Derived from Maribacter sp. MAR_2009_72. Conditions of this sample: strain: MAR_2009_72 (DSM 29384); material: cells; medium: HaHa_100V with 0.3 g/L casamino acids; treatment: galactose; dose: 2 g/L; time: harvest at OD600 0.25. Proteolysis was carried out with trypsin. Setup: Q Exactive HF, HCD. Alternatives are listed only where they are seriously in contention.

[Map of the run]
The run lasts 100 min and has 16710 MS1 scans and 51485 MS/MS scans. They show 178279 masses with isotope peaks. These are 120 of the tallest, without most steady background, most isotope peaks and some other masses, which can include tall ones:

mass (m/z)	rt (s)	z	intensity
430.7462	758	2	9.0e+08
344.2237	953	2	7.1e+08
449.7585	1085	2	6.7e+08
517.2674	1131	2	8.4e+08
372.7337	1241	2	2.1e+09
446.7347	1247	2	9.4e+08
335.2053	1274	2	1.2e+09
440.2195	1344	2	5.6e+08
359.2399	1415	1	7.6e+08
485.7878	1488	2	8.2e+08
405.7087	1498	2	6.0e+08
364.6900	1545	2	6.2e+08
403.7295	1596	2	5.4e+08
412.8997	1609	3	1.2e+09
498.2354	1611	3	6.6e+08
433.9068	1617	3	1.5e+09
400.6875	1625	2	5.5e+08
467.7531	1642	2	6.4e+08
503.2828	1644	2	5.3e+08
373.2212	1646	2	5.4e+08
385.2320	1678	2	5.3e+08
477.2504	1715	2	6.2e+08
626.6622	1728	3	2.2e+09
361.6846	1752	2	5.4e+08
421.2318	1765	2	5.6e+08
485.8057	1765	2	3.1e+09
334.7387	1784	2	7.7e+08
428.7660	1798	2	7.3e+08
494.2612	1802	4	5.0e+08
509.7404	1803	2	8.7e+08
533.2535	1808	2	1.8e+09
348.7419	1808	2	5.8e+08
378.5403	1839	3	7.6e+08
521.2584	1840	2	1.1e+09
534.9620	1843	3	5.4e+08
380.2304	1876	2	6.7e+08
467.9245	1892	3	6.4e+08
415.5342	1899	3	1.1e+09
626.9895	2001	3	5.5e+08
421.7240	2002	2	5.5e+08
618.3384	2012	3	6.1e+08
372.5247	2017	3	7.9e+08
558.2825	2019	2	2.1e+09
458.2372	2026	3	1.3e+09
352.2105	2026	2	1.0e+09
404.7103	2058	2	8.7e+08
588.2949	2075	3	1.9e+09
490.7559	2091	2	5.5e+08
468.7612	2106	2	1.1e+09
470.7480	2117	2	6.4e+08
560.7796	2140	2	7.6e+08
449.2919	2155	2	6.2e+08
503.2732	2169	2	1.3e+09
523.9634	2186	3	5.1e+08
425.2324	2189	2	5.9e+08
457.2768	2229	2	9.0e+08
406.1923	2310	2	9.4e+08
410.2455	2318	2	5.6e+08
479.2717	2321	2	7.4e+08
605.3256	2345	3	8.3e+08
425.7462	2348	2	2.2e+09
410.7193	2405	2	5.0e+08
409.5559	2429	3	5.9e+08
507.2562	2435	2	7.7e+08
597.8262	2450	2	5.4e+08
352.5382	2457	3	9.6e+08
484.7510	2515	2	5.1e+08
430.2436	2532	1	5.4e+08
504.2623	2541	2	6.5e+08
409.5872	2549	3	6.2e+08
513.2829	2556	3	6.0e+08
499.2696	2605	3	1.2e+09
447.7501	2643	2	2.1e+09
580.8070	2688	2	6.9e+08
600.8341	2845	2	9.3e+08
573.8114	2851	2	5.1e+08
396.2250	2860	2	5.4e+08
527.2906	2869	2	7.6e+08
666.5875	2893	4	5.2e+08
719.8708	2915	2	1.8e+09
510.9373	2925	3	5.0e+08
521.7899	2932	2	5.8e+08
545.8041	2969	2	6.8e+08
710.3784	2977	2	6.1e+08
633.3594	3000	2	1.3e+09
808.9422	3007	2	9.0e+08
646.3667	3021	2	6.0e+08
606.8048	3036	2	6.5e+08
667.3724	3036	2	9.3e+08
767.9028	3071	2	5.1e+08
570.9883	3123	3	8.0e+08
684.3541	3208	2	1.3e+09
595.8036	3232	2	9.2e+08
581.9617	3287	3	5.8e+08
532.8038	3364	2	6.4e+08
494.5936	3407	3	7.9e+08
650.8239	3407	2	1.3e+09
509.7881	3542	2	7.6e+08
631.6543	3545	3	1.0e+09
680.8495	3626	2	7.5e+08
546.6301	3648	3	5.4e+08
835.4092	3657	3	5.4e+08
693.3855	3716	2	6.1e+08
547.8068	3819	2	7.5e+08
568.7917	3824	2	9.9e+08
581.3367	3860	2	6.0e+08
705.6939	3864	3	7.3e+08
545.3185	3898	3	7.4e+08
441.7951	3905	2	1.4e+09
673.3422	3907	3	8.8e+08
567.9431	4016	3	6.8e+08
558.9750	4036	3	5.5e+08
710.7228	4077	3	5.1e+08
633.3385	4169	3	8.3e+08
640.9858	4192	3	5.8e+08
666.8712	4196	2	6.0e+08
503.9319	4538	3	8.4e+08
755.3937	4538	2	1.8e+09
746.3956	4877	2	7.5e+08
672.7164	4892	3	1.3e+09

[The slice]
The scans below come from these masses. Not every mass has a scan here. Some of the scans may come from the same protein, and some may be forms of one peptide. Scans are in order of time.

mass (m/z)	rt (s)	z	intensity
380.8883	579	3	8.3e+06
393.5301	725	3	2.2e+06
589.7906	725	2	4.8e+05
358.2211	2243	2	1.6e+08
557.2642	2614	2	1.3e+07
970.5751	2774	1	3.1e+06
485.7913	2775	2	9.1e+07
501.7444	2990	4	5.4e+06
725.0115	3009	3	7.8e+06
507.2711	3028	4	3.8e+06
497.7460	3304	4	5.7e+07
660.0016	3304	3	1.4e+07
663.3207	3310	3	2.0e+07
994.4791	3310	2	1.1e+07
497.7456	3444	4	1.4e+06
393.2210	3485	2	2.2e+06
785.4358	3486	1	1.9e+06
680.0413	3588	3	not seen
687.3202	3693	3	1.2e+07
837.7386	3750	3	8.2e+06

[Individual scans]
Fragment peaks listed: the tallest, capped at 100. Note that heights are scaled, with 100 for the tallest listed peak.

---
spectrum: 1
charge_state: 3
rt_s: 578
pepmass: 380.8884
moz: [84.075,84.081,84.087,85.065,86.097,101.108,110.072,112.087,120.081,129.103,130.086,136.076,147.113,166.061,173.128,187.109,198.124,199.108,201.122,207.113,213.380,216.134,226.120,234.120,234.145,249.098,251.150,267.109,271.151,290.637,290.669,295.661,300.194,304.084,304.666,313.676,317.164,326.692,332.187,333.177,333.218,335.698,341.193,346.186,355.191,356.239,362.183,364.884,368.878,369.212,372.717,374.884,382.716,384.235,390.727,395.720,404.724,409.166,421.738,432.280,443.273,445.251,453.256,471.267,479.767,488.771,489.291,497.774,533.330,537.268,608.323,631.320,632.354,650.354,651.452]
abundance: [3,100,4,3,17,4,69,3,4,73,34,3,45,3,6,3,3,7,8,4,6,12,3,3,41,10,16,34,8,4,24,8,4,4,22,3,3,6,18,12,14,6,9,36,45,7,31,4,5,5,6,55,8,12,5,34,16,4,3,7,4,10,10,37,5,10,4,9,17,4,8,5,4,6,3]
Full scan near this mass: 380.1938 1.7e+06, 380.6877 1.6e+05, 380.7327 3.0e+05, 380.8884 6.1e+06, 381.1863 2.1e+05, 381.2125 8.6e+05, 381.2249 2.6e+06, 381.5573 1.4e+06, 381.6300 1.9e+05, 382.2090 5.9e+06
Explained peaks: y1 +K (147.11), y2 +S (234.15), y4 +VV (432.28), y5 +T (533.33), y6++ +H (335.70), b2 +RN (271.15), b3 +L (384.24), b4 +S (471.27), b5 +H (608.32), b5++ (304.67), b6++ +T (355.19), b7++ +V (404.72), b9++ +VS (497.77), y1-H2O (129.10), y1-NH3 (130.09), y2-H2O (216.13), y6-H2O++ (326.69), b4-H2O (453.26), b5-H2O++ (295.66), b6-H2O++ (346.19), b7-H2O++ (395.72), b8-H2O++ (445.25), b9-H2O++ (488.77), a3 (356.24), a4 (443.27), precursor-H2O+++ (374.88), int. LS-CO (173.13), int. VS (187.11), int. LS (201.12), int. TVV (300.19), Imm-K-NH3 (84.08), Imm-L/I (86.10), Imm-K (101.11), Imm-H (110.07), Imm-R-NH3 (112.09)
Best hit: RNLSHTVVSK
How sure: confident
From: Glutamine--tRNA ligase (glnS, A0ABY0UXC9, Maribacter dokdonensis)

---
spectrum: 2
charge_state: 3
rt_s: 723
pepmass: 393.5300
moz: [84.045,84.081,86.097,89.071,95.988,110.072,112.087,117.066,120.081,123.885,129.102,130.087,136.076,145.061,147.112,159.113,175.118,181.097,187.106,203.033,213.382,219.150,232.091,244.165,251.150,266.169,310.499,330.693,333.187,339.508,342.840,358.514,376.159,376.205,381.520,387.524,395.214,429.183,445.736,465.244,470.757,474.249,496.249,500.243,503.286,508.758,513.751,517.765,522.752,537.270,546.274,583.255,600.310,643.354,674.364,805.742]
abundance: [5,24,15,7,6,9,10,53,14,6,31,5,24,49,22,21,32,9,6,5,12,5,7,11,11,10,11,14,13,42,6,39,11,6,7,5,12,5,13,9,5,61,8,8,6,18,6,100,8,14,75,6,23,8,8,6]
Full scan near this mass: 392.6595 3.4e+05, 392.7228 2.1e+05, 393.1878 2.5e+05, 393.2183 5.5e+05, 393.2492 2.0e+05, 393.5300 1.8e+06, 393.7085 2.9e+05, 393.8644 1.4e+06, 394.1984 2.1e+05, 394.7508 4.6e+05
Explained peaks: y1 +R (175.12), y4++ +SLR (266.17), y5++ +E (330.69), y6++ +E (395.21), y7++ +T (445.74), y8++ +G (474.25), y9++ +S (517.77), y10++ +G (546.27), b2 +SG (145.06), b3 +S (232.09), y5-NH3 (643.35), y8-H2O++ (465.24), y9-H2O++ (508.76), y10-H2O++ (537.27), a2 (117.07), precursor-H2O+++ (387.52), Imm-E-H2O (84.05), Imm-L/I (86.10), Imm-R-NH3 (112.09)
Best hit: SGSGTEESLRR
How sure: confident
From: Glutamine--tRNA ligase (glnS, A0ABY0UXC9, Maribacter dokdonensis)

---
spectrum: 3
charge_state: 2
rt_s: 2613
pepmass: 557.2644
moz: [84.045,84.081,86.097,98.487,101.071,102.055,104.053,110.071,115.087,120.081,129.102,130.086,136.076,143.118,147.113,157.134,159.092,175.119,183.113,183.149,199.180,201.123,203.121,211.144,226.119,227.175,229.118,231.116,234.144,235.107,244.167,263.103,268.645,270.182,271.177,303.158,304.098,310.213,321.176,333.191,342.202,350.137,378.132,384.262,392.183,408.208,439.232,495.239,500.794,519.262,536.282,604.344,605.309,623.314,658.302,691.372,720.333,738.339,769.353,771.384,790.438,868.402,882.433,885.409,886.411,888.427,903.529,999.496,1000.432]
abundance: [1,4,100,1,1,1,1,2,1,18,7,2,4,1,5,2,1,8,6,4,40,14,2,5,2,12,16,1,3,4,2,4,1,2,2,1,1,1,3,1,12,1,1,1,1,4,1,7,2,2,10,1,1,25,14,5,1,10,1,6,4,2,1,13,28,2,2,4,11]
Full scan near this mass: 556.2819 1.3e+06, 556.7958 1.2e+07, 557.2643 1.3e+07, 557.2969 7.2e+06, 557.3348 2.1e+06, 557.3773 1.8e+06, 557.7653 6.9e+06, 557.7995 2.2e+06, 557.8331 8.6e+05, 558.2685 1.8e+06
Explained peaks: y1 +R (175.12), y3 +TY (439.23), y4 +P (536.28), y4++ (268.65), y5 +S (623.31), y6 +D (738.34), y7 +F (885.41), y8 +D (1000.43), b2 +ID (229.12), y5-H2O (605.31), y5-H2O++ (303.16), y6-H2O (720.33), a2 (201.12), int. DF-CO (235.11), int. DF (263.10), int. DFD (378.13), Imm-L/I (86.10), Imm-F (120.08), Imm-Y (136.08)
Best hit: IDFDSPTYR
How sure: confident
From: Sporulation related domain-containing protein (SAMN05192540_1741, A0A1H4MTB8, Maribacter dokdonensis)
Probably mixed in: LLDIYSSSSK (2+, m/z 556.79): y1 (147.11), b2 (227.18), y2 (234.14), y3 (321.18), b3 (342.20), y4 (408.21), y5 (495.24), y6 (658.30), y7 (771.38), y8 (886.41), y9 (999.50)

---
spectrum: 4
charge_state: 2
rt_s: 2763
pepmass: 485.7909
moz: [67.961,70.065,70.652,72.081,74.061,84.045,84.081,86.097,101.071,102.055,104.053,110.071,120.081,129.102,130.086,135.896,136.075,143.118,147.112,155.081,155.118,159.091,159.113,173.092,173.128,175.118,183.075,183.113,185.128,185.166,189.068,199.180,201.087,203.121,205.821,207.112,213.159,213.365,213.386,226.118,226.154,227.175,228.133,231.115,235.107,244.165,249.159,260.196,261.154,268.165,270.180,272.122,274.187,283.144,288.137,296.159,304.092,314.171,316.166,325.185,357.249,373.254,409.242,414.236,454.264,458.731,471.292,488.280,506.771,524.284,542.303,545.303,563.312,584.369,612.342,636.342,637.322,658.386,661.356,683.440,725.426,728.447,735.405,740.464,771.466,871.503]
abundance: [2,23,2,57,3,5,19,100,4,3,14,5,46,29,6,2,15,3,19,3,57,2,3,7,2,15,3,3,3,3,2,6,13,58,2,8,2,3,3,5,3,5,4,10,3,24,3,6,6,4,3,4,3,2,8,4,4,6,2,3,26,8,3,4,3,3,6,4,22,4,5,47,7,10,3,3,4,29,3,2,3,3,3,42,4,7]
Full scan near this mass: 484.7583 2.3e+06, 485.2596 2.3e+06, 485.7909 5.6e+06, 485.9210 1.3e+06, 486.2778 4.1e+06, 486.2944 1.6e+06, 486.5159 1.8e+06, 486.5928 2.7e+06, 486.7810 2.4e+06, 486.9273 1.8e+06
Explained peaks: y1 +K (147.11), y2 +L (260.20), y3 +P (357.25), y4 +N (471.29), y5 +L (584.37), y6 +V (683.44), y7 +G (740.46), y8 +M (871.50), b2 +VM (231.12), b3 +G (288.14), y1-H2O (129.10), y1-NH3 (130.09), y4-NH3 (454.26), a2 (203.12), int. VL-CO (185.17), int. MG (189.07), int. VL (213.16), int. LN (228.13), int. GVL (270.18), int. LNP (325.19), Imm-P (70.07), Imm-V (72.08), Imm-K-NH3 (84.08), Imm-L/I (86.10), Imm-M (104.05)
Best hit: VMGVLNPLK
How sure: confident
From: Glutamine--tRNA ligase (glnS, A0ABY0UXC9, Maribacter dokdonensis)

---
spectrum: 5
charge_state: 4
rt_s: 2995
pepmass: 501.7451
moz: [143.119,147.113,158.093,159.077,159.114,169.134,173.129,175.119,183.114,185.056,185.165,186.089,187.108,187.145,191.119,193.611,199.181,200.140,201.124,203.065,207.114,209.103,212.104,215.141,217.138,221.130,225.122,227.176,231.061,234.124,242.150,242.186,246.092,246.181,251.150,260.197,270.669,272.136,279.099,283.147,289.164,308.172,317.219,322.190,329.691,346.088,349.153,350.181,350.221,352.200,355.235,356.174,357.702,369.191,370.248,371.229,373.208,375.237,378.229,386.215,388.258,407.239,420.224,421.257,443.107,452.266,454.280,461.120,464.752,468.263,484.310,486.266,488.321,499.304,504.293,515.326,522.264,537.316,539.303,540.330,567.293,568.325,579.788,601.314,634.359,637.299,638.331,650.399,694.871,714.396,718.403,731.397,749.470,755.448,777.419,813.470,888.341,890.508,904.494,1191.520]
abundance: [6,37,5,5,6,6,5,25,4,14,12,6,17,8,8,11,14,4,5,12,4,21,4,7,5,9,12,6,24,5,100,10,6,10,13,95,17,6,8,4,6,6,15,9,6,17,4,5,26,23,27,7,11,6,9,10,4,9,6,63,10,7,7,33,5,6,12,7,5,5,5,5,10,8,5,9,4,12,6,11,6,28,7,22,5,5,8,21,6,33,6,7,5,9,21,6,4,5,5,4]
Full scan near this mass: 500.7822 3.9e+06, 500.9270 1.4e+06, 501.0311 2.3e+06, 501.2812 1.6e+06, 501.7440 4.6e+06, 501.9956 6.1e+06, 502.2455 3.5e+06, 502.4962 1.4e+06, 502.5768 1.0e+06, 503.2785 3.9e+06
Explained peaks: y1 +K (147.11), y2 +V (246.18), y3 +A (317.22), y3++ (159.11), y4 +H (454.28), y5 +M[Oxidation] (601.31), y6 +L (714.40), y6++ (357.70), y7 +V (813.47), y7++ (407.24), y8++ +D (464.75), y9++ +D (522.26), y10++ +D (579.79), y11++ +D (637.30), b3 +VIH (350.22), b4 +A (421.26), b5 +F (568.33), b6 +Y (731.40), y5-CH4SO (537.32), y6-CH4SO (650.40), y7-CH4SO (749.47), y7-CH4SO++ (375.24), a2 (185.17), a5 (540.33), int. HAV (308.17), int. IHA (322.19), int. DDD (346.09), int. HAF (356.17), int. DDDD (461.12)
Best hit: VIHAFYDDDDVLM[Oxidation]HAVK
How sure: confident

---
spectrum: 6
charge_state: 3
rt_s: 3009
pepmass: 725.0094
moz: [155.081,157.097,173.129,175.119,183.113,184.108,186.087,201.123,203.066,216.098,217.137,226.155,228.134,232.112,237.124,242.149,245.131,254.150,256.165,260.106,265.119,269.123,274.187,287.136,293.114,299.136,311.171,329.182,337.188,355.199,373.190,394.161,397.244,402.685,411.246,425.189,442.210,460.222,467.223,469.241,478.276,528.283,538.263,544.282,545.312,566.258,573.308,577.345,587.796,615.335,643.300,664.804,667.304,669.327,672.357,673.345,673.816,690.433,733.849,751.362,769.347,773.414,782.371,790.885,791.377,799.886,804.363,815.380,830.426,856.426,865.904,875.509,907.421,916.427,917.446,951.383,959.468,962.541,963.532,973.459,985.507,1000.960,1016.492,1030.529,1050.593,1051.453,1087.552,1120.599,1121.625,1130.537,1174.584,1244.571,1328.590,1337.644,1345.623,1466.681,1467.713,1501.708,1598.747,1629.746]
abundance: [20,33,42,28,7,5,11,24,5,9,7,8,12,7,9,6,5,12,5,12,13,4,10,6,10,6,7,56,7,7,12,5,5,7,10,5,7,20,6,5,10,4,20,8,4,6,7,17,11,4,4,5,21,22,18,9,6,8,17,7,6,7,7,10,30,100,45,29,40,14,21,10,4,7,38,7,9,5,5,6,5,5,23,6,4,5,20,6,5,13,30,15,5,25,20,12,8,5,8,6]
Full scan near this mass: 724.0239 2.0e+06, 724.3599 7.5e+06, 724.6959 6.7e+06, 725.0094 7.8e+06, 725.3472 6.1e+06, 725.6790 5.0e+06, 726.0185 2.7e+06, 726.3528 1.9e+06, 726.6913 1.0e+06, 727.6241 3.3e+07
Explained peaks: y1 +R (175.12), y3 +YE (467.22), y4 +A (538.26), y5 +E (667.30), y6 +H (804.36), y6++ (402.69), y7 +I (917.45), y8 +I (1030.53), y9 +G (1087.55), y10 +S (1174.58), y10++ (587.80), y11 +Y (1337.64), y11++ (669.33), y12 +E (1466.68), y12++ (733.85), y13 +Y (1629.75), y13++ (815.38), y14++ +T (865.90), y15++ +T (916.43), b2 +GV (157.10), b3 +A (228.13), y2-NH3 (287.14), y15-H2O++ (907.42), int. TYE (394.16)
Best hit: GVANTTYEYSGIIHEAYER
How sure: leaning
Also possible: GVANTTYEYSGLIHEAYER - doubtful
From: Uncharacterized protein (CJ263_05975, A0A223V397, Maribacter cobaltidurans)
Probably mixed in: SDEYDRQGVASSGQIVFGVR (3+, m/z 724.02): b2 (203.07), y2 (274.19), y4 (478.28), y5 (577.35), y6 (690.43), y8 (875.51), b8 (951.38), y9 (962.54)

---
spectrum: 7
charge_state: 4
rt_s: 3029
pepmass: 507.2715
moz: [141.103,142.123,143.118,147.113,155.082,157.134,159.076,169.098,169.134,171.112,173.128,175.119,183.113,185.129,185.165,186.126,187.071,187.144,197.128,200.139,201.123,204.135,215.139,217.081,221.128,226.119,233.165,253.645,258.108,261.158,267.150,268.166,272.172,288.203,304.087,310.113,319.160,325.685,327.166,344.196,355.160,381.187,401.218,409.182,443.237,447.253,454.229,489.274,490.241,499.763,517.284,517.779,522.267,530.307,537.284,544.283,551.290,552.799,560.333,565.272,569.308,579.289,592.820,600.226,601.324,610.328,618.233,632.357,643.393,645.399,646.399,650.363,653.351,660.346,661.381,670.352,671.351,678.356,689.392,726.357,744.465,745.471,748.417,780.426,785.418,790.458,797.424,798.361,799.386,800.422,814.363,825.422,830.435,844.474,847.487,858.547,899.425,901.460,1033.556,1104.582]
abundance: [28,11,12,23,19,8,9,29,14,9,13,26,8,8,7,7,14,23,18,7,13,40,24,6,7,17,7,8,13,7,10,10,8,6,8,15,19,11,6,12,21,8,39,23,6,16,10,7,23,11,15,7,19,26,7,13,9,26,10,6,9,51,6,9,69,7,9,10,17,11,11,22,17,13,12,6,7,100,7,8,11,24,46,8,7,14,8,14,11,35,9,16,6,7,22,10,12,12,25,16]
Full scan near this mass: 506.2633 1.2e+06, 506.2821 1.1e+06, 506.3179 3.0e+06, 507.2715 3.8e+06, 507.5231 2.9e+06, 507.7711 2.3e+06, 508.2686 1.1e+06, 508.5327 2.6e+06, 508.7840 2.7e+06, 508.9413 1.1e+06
Explained peaks: y1 +K (147.11), y2 +G (204.14), y3 +D (319.16), y4 +K (447.25), y5 +I (560.33), y6 +T (661.38), y7 +S (748.42), y8 +V (847.49), y10 +GE (1033.56), y10++ (517.28), y11 +A (1104.58), y11++ (552.80), y12++ +P (601.32), y12+++ (401.22), b3 +N[Deamidated]GH (310.11), b4 +V (409.18), b5 +L (522.27), b6 +G (579.29), b7 +V (678.36), b8 +F (825.42), y11-NH3++ (544.28), b7-H2O (660.35), a4 (381.19), a6 (551.29), a7 (650.36), a8 (797.42), int. PA-CO (141.10), int. LG-CO (143.12), int. GE-CO (159.08), int. PA (169.10), int. LG (171.11), int. GE (187.07), int. TI-CO (187.14), int. TI-H2O (197.13), int. TI (215.14), int. PAG (226.12), int. AGE (258.11), int. VFP (344.20), int. PAGE (355.16), int. PAGEV (454.23)
Best hit: N[Deamidated]GHVLGVFPAGEVSTIKDGK
How sure: confident

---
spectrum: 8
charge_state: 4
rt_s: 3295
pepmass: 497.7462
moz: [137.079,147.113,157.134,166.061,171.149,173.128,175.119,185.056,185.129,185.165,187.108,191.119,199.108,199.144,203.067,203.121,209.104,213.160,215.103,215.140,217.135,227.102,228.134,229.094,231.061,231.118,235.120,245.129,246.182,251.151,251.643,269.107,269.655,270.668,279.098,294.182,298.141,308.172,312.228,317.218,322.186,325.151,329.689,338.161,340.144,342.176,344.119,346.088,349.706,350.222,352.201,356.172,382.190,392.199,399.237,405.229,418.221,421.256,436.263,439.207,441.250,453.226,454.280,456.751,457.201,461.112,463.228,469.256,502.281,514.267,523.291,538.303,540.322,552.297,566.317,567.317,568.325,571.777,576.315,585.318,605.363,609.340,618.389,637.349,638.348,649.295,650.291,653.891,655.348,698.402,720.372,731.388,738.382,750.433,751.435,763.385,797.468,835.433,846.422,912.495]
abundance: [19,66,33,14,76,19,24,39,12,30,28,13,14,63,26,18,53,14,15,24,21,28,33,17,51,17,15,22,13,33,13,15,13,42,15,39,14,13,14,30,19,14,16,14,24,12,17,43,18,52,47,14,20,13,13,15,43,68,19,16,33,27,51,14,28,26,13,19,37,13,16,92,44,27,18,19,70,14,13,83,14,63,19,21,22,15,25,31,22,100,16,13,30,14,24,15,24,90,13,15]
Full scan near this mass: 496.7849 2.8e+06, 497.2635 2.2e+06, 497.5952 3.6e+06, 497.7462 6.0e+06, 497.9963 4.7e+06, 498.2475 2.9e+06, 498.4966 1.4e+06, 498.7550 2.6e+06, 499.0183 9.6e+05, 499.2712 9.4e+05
Against scan 5, this peptide measures about 16.00 Da lighter. The peaks in common include scan 5's b3, b4, b5, b6, y1, y2, y3 and y4. Shifted by that mass, divided by the ion's charge: scan 5's y5 to 585.32, y6 to 698.40, y6++ to 349.71, y7 to 797.47, y7++ to 399.24.
Explained peaks: y1 +K (147.11), y2 +V (246.18), y3 +A (317.22), y4 +H (454.28), y5 +M (585.32), y6 +L (698.40), y6++ (349.71), y7 +V (797.47), y7++ (399.24), y8 +D (912.50), y8++ (456.75), y9++ +D (514.27), y10++ +D (571.78), b2 +VI (213.16), b3 +H (350.22), b4 +A (421.26), b5 +F (568.33), b6 +Y (731.39), b7 +D (846.42), a2 (185.17), int. HAV (308.17), int. IHA (322.19), int. MHA (340.14), int. DDD (346.09), int. HAF (356.17), int. LMH (382.19), int. LMHA (453.23), int. DDDD (461.11), int. IHAF (469.26)
Best hit: VIHAFYDDDDVLMHAVK
How sure: confident

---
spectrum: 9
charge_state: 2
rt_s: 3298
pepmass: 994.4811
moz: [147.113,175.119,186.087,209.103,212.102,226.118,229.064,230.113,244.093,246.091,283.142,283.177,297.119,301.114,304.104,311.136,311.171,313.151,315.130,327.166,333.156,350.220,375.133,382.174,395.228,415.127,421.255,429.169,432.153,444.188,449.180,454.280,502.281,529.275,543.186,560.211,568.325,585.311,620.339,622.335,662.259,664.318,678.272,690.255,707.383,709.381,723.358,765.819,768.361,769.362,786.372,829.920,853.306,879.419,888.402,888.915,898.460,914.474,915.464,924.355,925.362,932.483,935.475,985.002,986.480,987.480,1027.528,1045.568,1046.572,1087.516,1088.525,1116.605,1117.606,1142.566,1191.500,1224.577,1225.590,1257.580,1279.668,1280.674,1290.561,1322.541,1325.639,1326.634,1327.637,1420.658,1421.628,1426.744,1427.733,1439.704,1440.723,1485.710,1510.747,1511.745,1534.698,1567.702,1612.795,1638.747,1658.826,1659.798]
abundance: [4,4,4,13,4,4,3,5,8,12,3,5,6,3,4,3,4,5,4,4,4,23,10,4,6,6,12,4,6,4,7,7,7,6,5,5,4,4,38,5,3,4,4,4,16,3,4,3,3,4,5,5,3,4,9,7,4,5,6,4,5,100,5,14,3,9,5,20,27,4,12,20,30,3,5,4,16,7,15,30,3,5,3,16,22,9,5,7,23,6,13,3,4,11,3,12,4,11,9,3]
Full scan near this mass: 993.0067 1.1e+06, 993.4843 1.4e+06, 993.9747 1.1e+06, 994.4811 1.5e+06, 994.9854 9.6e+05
Same neutral mass as scan 8, at another charge and at about the same time. The peaks in common include scan 8's b3, b4, b5, y1, y4 and y5.
Explained peaks: y1 +K (147.11), y4 +HAV (454.28), y5 +M (585.31), y9 (1027.53), y10 +D (1142.57), y11 +D (1257.58), y12 +Y (1420.66), y13 +F (1567.70), y14 +A (1638.75), y15++ +H (888.40), b3 +VIH (350.22), b4 +A (421.26), b5 +F (568.33), b10 (1191.50), b11 +V (1290.56), b13 +LM (1534.70)
Best hit: VIHAFYDDDDVLMHAVK
How sure: fairly confident
Probably mixed in: AGTVFALTHTYTGYPMVR (2+, m/z 993.00): y1 (175.12), b3 (230.11), y4 (502.28), y8 (986.48), y10 (1224.58), y11 (1325.64)

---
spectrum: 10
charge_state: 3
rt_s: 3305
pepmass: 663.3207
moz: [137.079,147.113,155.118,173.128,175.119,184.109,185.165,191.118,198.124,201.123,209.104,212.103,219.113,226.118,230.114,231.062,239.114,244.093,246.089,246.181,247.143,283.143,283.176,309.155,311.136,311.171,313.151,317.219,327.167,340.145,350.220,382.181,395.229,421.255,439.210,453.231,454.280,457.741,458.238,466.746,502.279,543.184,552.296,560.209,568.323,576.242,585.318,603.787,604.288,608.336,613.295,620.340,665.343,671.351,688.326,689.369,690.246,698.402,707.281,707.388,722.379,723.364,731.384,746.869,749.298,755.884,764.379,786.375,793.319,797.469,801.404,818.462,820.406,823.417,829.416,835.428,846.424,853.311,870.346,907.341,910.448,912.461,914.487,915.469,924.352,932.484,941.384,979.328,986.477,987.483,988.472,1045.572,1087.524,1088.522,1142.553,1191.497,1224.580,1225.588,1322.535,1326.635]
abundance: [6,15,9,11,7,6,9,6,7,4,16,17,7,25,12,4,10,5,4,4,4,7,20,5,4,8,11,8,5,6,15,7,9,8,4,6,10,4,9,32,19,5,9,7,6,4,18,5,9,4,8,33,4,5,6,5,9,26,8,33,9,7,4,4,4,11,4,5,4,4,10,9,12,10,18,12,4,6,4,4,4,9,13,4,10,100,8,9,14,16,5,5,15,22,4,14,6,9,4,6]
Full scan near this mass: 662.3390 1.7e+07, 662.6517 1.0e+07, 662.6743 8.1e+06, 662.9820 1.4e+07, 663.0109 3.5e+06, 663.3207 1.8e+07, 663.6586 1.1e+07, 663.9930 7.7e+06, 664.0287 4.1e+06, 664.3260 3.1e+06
The same neutral mass as scan 9, at another charge and at about the same time. Recurring here: that scan's b3, b4, b5, b10, y1, y4, y5 and y10.
Explained peaks: y1 +K (147.11), y2 +V (246.18), y3 +A (317.22), y4 +H (454.28), y5 +M (585.32), y6 +L (698.40), y7 +V (797.47), y10 +DDD (1142.55), b3 +VIH (350.22), b4 +A (421.26), b5 +F (568.32), b6 +Y (731.38), b7 +D (846.42), b10 +DDD (1191.50), a2 (185.17)
Best hit: VIHAFYDDDDVLMHAVK
How sure: fairly confident
Probably mixed in: AGTVFALTHTYTGYPMVR (3+, m/z 662.34): y1 (175.12), b3 (230.11), y4 (502.28), y5 (665.34), y7 (823.42), y8 (986.48), y9 (1087.52), y10 (1224.58)

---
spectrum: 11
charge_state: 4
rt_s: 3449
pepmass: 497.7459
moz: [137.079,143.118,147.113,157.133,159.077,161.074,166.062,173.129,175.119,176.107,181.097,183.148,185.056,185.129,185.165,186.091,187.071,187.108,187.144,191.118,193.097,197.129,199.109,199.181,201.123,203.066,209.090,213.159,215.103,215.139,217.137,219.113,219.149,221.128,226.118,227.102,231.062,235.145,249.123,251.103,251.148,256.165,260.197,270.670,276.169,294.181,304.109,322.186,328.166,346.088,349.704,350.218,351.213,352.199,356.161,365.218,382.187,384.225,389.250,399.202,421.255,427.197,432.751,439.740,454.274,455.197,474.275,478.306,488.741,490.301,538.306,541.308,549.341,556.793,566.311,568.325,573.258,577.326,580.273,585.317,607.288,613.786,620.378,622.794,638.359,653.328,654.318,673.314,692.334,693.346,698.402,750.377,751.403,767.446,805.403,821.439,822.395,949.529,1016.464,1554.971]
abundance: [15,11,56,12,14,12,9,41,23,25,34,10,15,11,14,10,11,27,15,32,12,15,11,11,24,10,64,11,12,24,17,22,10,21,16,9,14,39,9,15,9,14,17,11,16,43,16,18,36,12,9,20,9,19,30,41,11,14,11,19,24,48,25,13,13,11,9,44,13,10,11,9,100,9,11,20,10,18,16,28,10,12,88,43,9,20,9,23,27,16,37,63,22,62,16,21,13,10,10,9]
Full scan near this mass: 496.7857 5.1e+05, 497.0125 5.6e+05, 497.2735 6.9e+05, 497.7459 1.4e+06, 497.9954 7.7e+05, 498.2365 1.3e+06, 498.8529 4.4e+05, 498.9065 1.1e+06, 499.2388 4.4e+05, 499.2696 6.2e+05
The same precursor as scan 8, but 3 min later. Recurring here: scan 8's b3, b4, b5, y1, y4, y5, y6 and y6++.
Explained peaks: y1 +K (147.11), y4 +HAV (454.27), y5 +M (585.32), y6 +L (698.40), y6++ (349.70), b2 +VI (213.16), b3 +H (350.22), b4 +A (421.26), b5 +F (568.33), a2 (185.17)
Best hit: VIHAFYDDDDVLMHAVK
How sure: fairly confident

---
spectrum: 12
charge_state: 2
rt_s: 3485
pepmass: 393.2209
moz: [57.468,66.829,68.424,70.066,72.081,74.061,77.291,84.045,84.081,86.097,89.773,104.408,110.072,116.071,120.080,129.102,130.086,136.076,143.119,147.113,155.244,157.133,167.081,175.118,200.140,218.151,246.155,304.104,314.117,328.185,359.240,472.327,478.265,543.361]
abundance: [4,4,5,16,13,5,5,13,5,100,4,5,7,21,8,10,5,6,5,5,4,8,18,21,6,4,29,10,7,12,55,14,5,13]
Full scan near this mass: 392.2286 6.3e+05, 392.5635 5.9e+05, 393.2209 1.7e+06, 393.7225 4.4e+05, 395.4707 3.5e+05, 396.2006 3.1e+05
Explained peaks: y1 +R (175.12), y2 +A (246.16), y3 +L (359.24), y4 +L (472.33), y5 +A (543.36), b3 +[Gln->pyro-Glu]-QMA (314.12), a1 (84.05), Imm-L/I (86.10)
Best hit: [Gln->pyro-Glu]-QMALLAR
How sure: confident
From: Uncharacterized protein (CJ263_05975, A0A223V397, Maribacter cobaltidurans)

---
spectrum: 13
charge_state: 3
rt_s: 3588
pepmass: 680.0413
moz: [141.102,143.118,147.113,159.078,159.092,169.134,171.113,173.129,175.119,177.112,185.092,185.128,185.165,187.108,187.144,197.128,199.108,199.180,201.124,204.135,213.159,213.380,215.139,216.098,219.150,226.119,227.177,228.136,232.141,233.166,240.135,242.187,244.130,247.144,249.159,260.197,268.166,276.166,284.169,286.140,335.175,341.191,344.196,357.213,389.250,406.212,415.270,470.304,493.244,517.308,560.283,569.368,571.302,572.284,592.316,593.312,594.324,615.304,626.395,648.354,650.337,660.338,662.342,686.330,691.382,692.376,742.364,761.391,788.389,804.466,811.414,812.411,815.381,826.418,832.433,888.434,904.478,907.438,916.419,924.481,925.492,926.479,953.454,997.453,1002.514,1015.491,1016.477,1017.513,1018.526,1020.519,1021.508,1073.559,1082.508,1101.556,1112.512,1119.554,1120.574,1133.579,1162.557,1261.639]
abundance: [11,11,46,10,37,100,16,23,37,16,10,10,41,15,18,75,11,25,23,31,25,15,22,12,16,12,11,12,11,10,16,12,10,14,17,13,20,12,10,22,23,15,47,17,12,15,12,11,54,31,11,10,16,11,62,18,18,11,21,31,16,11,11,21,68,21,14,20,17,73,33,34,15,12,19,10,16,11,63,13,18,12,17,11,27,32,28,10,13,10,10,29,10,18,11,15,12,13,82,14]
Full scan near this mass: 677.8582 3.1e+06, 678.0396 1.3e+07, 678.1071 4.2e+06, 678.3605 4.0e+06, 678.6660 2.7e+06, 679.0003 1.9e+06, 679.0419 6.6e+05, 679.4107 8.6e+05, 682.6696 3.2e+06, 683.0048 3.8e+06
Explained peaks: y1 +K (147.11), y2 +G (204.14), y3 +M (335.18), y4 +A (406.21), y5 +S (493.24), y6 +V (592.32), y7 +V (691.38), y8 +L (804.47), b2 +VL (213.16), b4 +KE (470.30), b5 +V (569.37), b6 +G (626.40), b8 +YD (904.48), b9 +N (1018.53), b10 +T (1119.55), b10++ (560.28), y2-NH3 (187.11), b10-H2O (1101.56), a2 (185.17), int. EVG (286.14), int. KEV (357.21)
Best hit: VLKEVGYDNTLLVVSAMGK at M+2
How sure: confident

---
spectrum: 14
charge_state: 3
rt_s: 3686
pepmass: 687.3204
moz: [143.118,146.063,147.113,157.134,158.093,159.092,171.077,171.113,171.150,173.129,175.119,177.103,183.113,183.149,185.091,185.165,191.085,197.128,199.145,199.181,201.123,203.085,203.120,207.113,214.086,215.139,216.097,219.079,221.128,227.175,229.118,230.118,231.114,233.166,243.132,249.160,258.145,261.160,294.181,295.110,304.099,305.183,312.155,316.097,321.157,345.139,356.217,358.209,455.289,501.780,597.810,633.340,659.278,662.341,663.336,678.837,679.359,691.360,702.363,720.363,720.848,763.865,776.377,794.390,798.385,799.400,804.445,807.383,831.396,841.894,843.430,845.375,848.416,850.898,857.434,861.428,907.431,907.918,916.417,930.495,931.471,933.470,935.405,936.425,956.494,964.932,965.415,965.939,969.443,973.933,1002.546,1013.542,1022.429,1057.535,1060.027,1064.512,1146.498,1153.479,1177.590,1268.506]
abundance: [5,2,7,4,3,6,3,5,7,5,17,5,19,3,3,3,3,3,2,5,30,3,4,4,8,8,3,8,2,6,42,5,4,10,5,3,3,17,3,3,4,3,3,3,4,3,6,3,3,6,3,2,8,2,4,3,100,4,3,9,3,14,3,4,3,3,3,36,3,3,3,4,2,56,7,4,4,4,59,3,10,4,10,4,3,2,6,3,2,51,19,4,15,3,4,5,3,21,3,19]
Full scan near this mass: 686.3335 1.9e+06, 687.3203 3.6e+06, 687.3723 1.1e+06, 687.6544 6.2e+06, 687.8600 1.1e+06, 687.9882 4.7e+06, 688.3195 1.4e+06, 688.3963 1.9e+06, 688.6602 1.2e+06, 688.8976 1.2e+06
Explained peaks: y1 +R (175.12), y5 (679.36), y6 +D (794.39), y9++ +LMR (597.81), y10++ +M (663.34), y12++ +SN (763.87), y13++ +S (807.38), y14++ +S (850.90), y15++ +M (916.42), y16++ +D (973.93), b2 +ID (229.12), y1-NH3 (158.09), y2-NH3 (321.16), y6-H2O (776.38), y7-NH3 (933.47), y9-NH3 (1177.59), y13-H2O++ (798.39), y14-H2O++ (841.89), y16-H2O++ (964.93), y16-NH3++ (965.42), a2 (201.12), int. MS-CO (191.09), int. MS (219.08), int. MY (295.11)
Best hit: IDMSSSNMLMRDPIMYR
How sure: confident
From: Glutamine--tRNA ligase (glnS, A0ABY0UXC9, Maribacter dokdonensis)

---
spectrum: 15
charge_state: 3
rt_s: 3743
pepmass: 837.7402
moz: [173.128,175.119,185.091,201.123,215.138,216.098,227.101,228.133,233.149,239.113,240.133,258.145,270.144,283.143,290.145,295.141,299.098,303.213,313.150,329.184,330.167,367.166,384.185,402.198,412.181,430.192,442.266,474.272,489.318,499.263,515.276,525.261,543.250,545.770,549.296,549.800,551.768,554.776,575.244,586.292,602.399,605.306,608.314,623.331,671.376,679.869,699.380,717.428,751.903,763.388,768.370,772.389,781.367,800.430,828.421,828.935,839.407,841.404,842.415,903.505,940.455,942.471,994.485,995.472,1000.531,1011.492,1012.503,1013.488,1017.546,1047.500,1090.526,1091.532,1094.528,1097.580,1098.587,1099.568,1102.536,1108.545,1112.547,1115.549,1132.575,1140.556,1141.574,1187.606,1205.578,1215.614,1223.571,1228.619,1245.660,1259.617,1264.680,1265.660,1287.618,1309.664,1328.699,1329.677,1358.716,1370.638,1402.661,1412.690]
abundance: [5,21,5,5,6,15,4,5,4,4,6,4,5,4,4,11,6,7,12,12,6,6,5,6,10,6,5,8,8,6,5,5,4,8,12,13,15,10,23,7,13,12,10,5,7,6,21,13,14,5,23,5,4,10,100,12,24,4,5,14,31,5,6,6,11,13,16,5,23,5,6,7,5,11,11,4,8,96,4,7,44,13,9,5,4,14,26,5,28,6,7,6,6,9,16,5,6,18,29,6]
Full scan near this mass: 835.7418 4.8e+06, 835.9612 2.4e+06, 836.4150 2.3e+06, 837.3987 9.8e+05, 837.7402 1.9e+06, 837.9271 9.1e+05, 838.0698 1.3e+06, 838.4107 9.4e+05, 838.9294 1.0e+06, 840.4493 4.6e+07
Explained peaks: y1 +R (175.12), y2 +D (290.15), y4 +AL (474.27), y5 +M (605.31), y6 +Y (768.37), y7 +A (839.41), y8 +T (940.46), y9 +A (1011.49), y10 +P (1108.55), y10++ (554.78), y11 +D (1223.57), y12 +F (1370.64), b5 (499.26), b6 +S (586.29), b7 +I (699.38), b8 +E (828.42), b10 +PS (1012.50), b11 +Q (1140.56), b13 +FD (1402.66), y10-H2O (1090.53), y10-H2O++ (545.77), b10-NH3 (995.47), a8 (800.43), int. SI-CO (173.13), int. PS (185.09), int. SI (201.12), int. SQ (216.10), int. EP (227.10), int. PAT (270.14), int. PSQ-H2O (295.14), int. PSQ (313.15), int. ESI (330.17), int. PSQFD (575.24), y10-H2O iso1 (1091.53)
Best hit: GGRVESIEPSQFDPATAYMALDR at M+1
How sure: confident

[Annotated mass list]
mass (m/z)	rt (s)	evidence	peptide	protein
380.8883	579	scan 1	RNLSHTVVSK	glnS
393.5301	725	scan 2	SGSGTEESLRR	glnS
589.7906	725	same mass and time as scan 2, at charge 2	SGSGTEESLRR	glnS
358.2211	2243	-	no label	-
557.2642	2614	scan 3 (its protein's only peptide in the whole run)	IDFDSPTYR	Sporulation related domain-containing protein (A0A1H4MTB8) (rests on one peptide)
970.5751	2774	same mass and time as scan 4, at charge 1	VMGVLNPLK	glnS
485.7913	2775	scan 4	VMGVLNPLK	glnS
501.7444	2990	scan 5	VIHAFYDDDDVLM[Oxidation]HAVK	-
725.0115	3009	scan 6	GVANTTYEYSGIIHEAYER (I or L uncertain)	Uncharacterized protein (A0A223V397)
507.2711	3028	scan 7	N[Deamidated]GHVLGVFPAGEVSTIKDGK	-
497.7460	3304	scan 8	VIHAFYDDDDVLMHAVK	-
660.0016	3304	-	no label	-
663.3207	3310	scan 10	VIHAFYDDDDVLMHAVK	-
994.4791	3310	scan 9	VIHAFYDDDDVLMHAVK	-
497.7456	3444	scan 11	VIHAFYDDDDVLMHAVK	-
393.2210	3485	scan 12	[Gln->pyro-Glu]-QMALLAR	Uncharacterized protein (A0A223V397)
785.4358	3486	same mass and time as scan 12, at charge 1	[Gln->pyro-Glu]-QMALLAR	Uncharacterized protein (A0A223V397)
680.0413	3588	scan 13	VLKEVGYDNTLLVVSAMGK at M+2	-
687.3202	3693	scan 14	IDMSSSNMLMRDPIMYR	glnS
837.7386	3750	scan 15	GGRVESIEPSQFDPATAYMALDR at M+1	-

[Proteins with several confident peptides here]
- Scans 1, 2, 4 and 14: 4 peptides of Glutamine--tRNA ligase (glnS, A0ABY0UXC9, Maribacter dokdonensis). These scans cover residues 176-192, 263-272, 344-352 and 446-456 of its 561 residues.
- Scans 6 and 12: 2 peptides of Uncharacterized protein (CJ263_05975, A0A223V397, Maribacter cobaltidurans). These scans cover residues 252-270 and 285-291 of its 566 residues.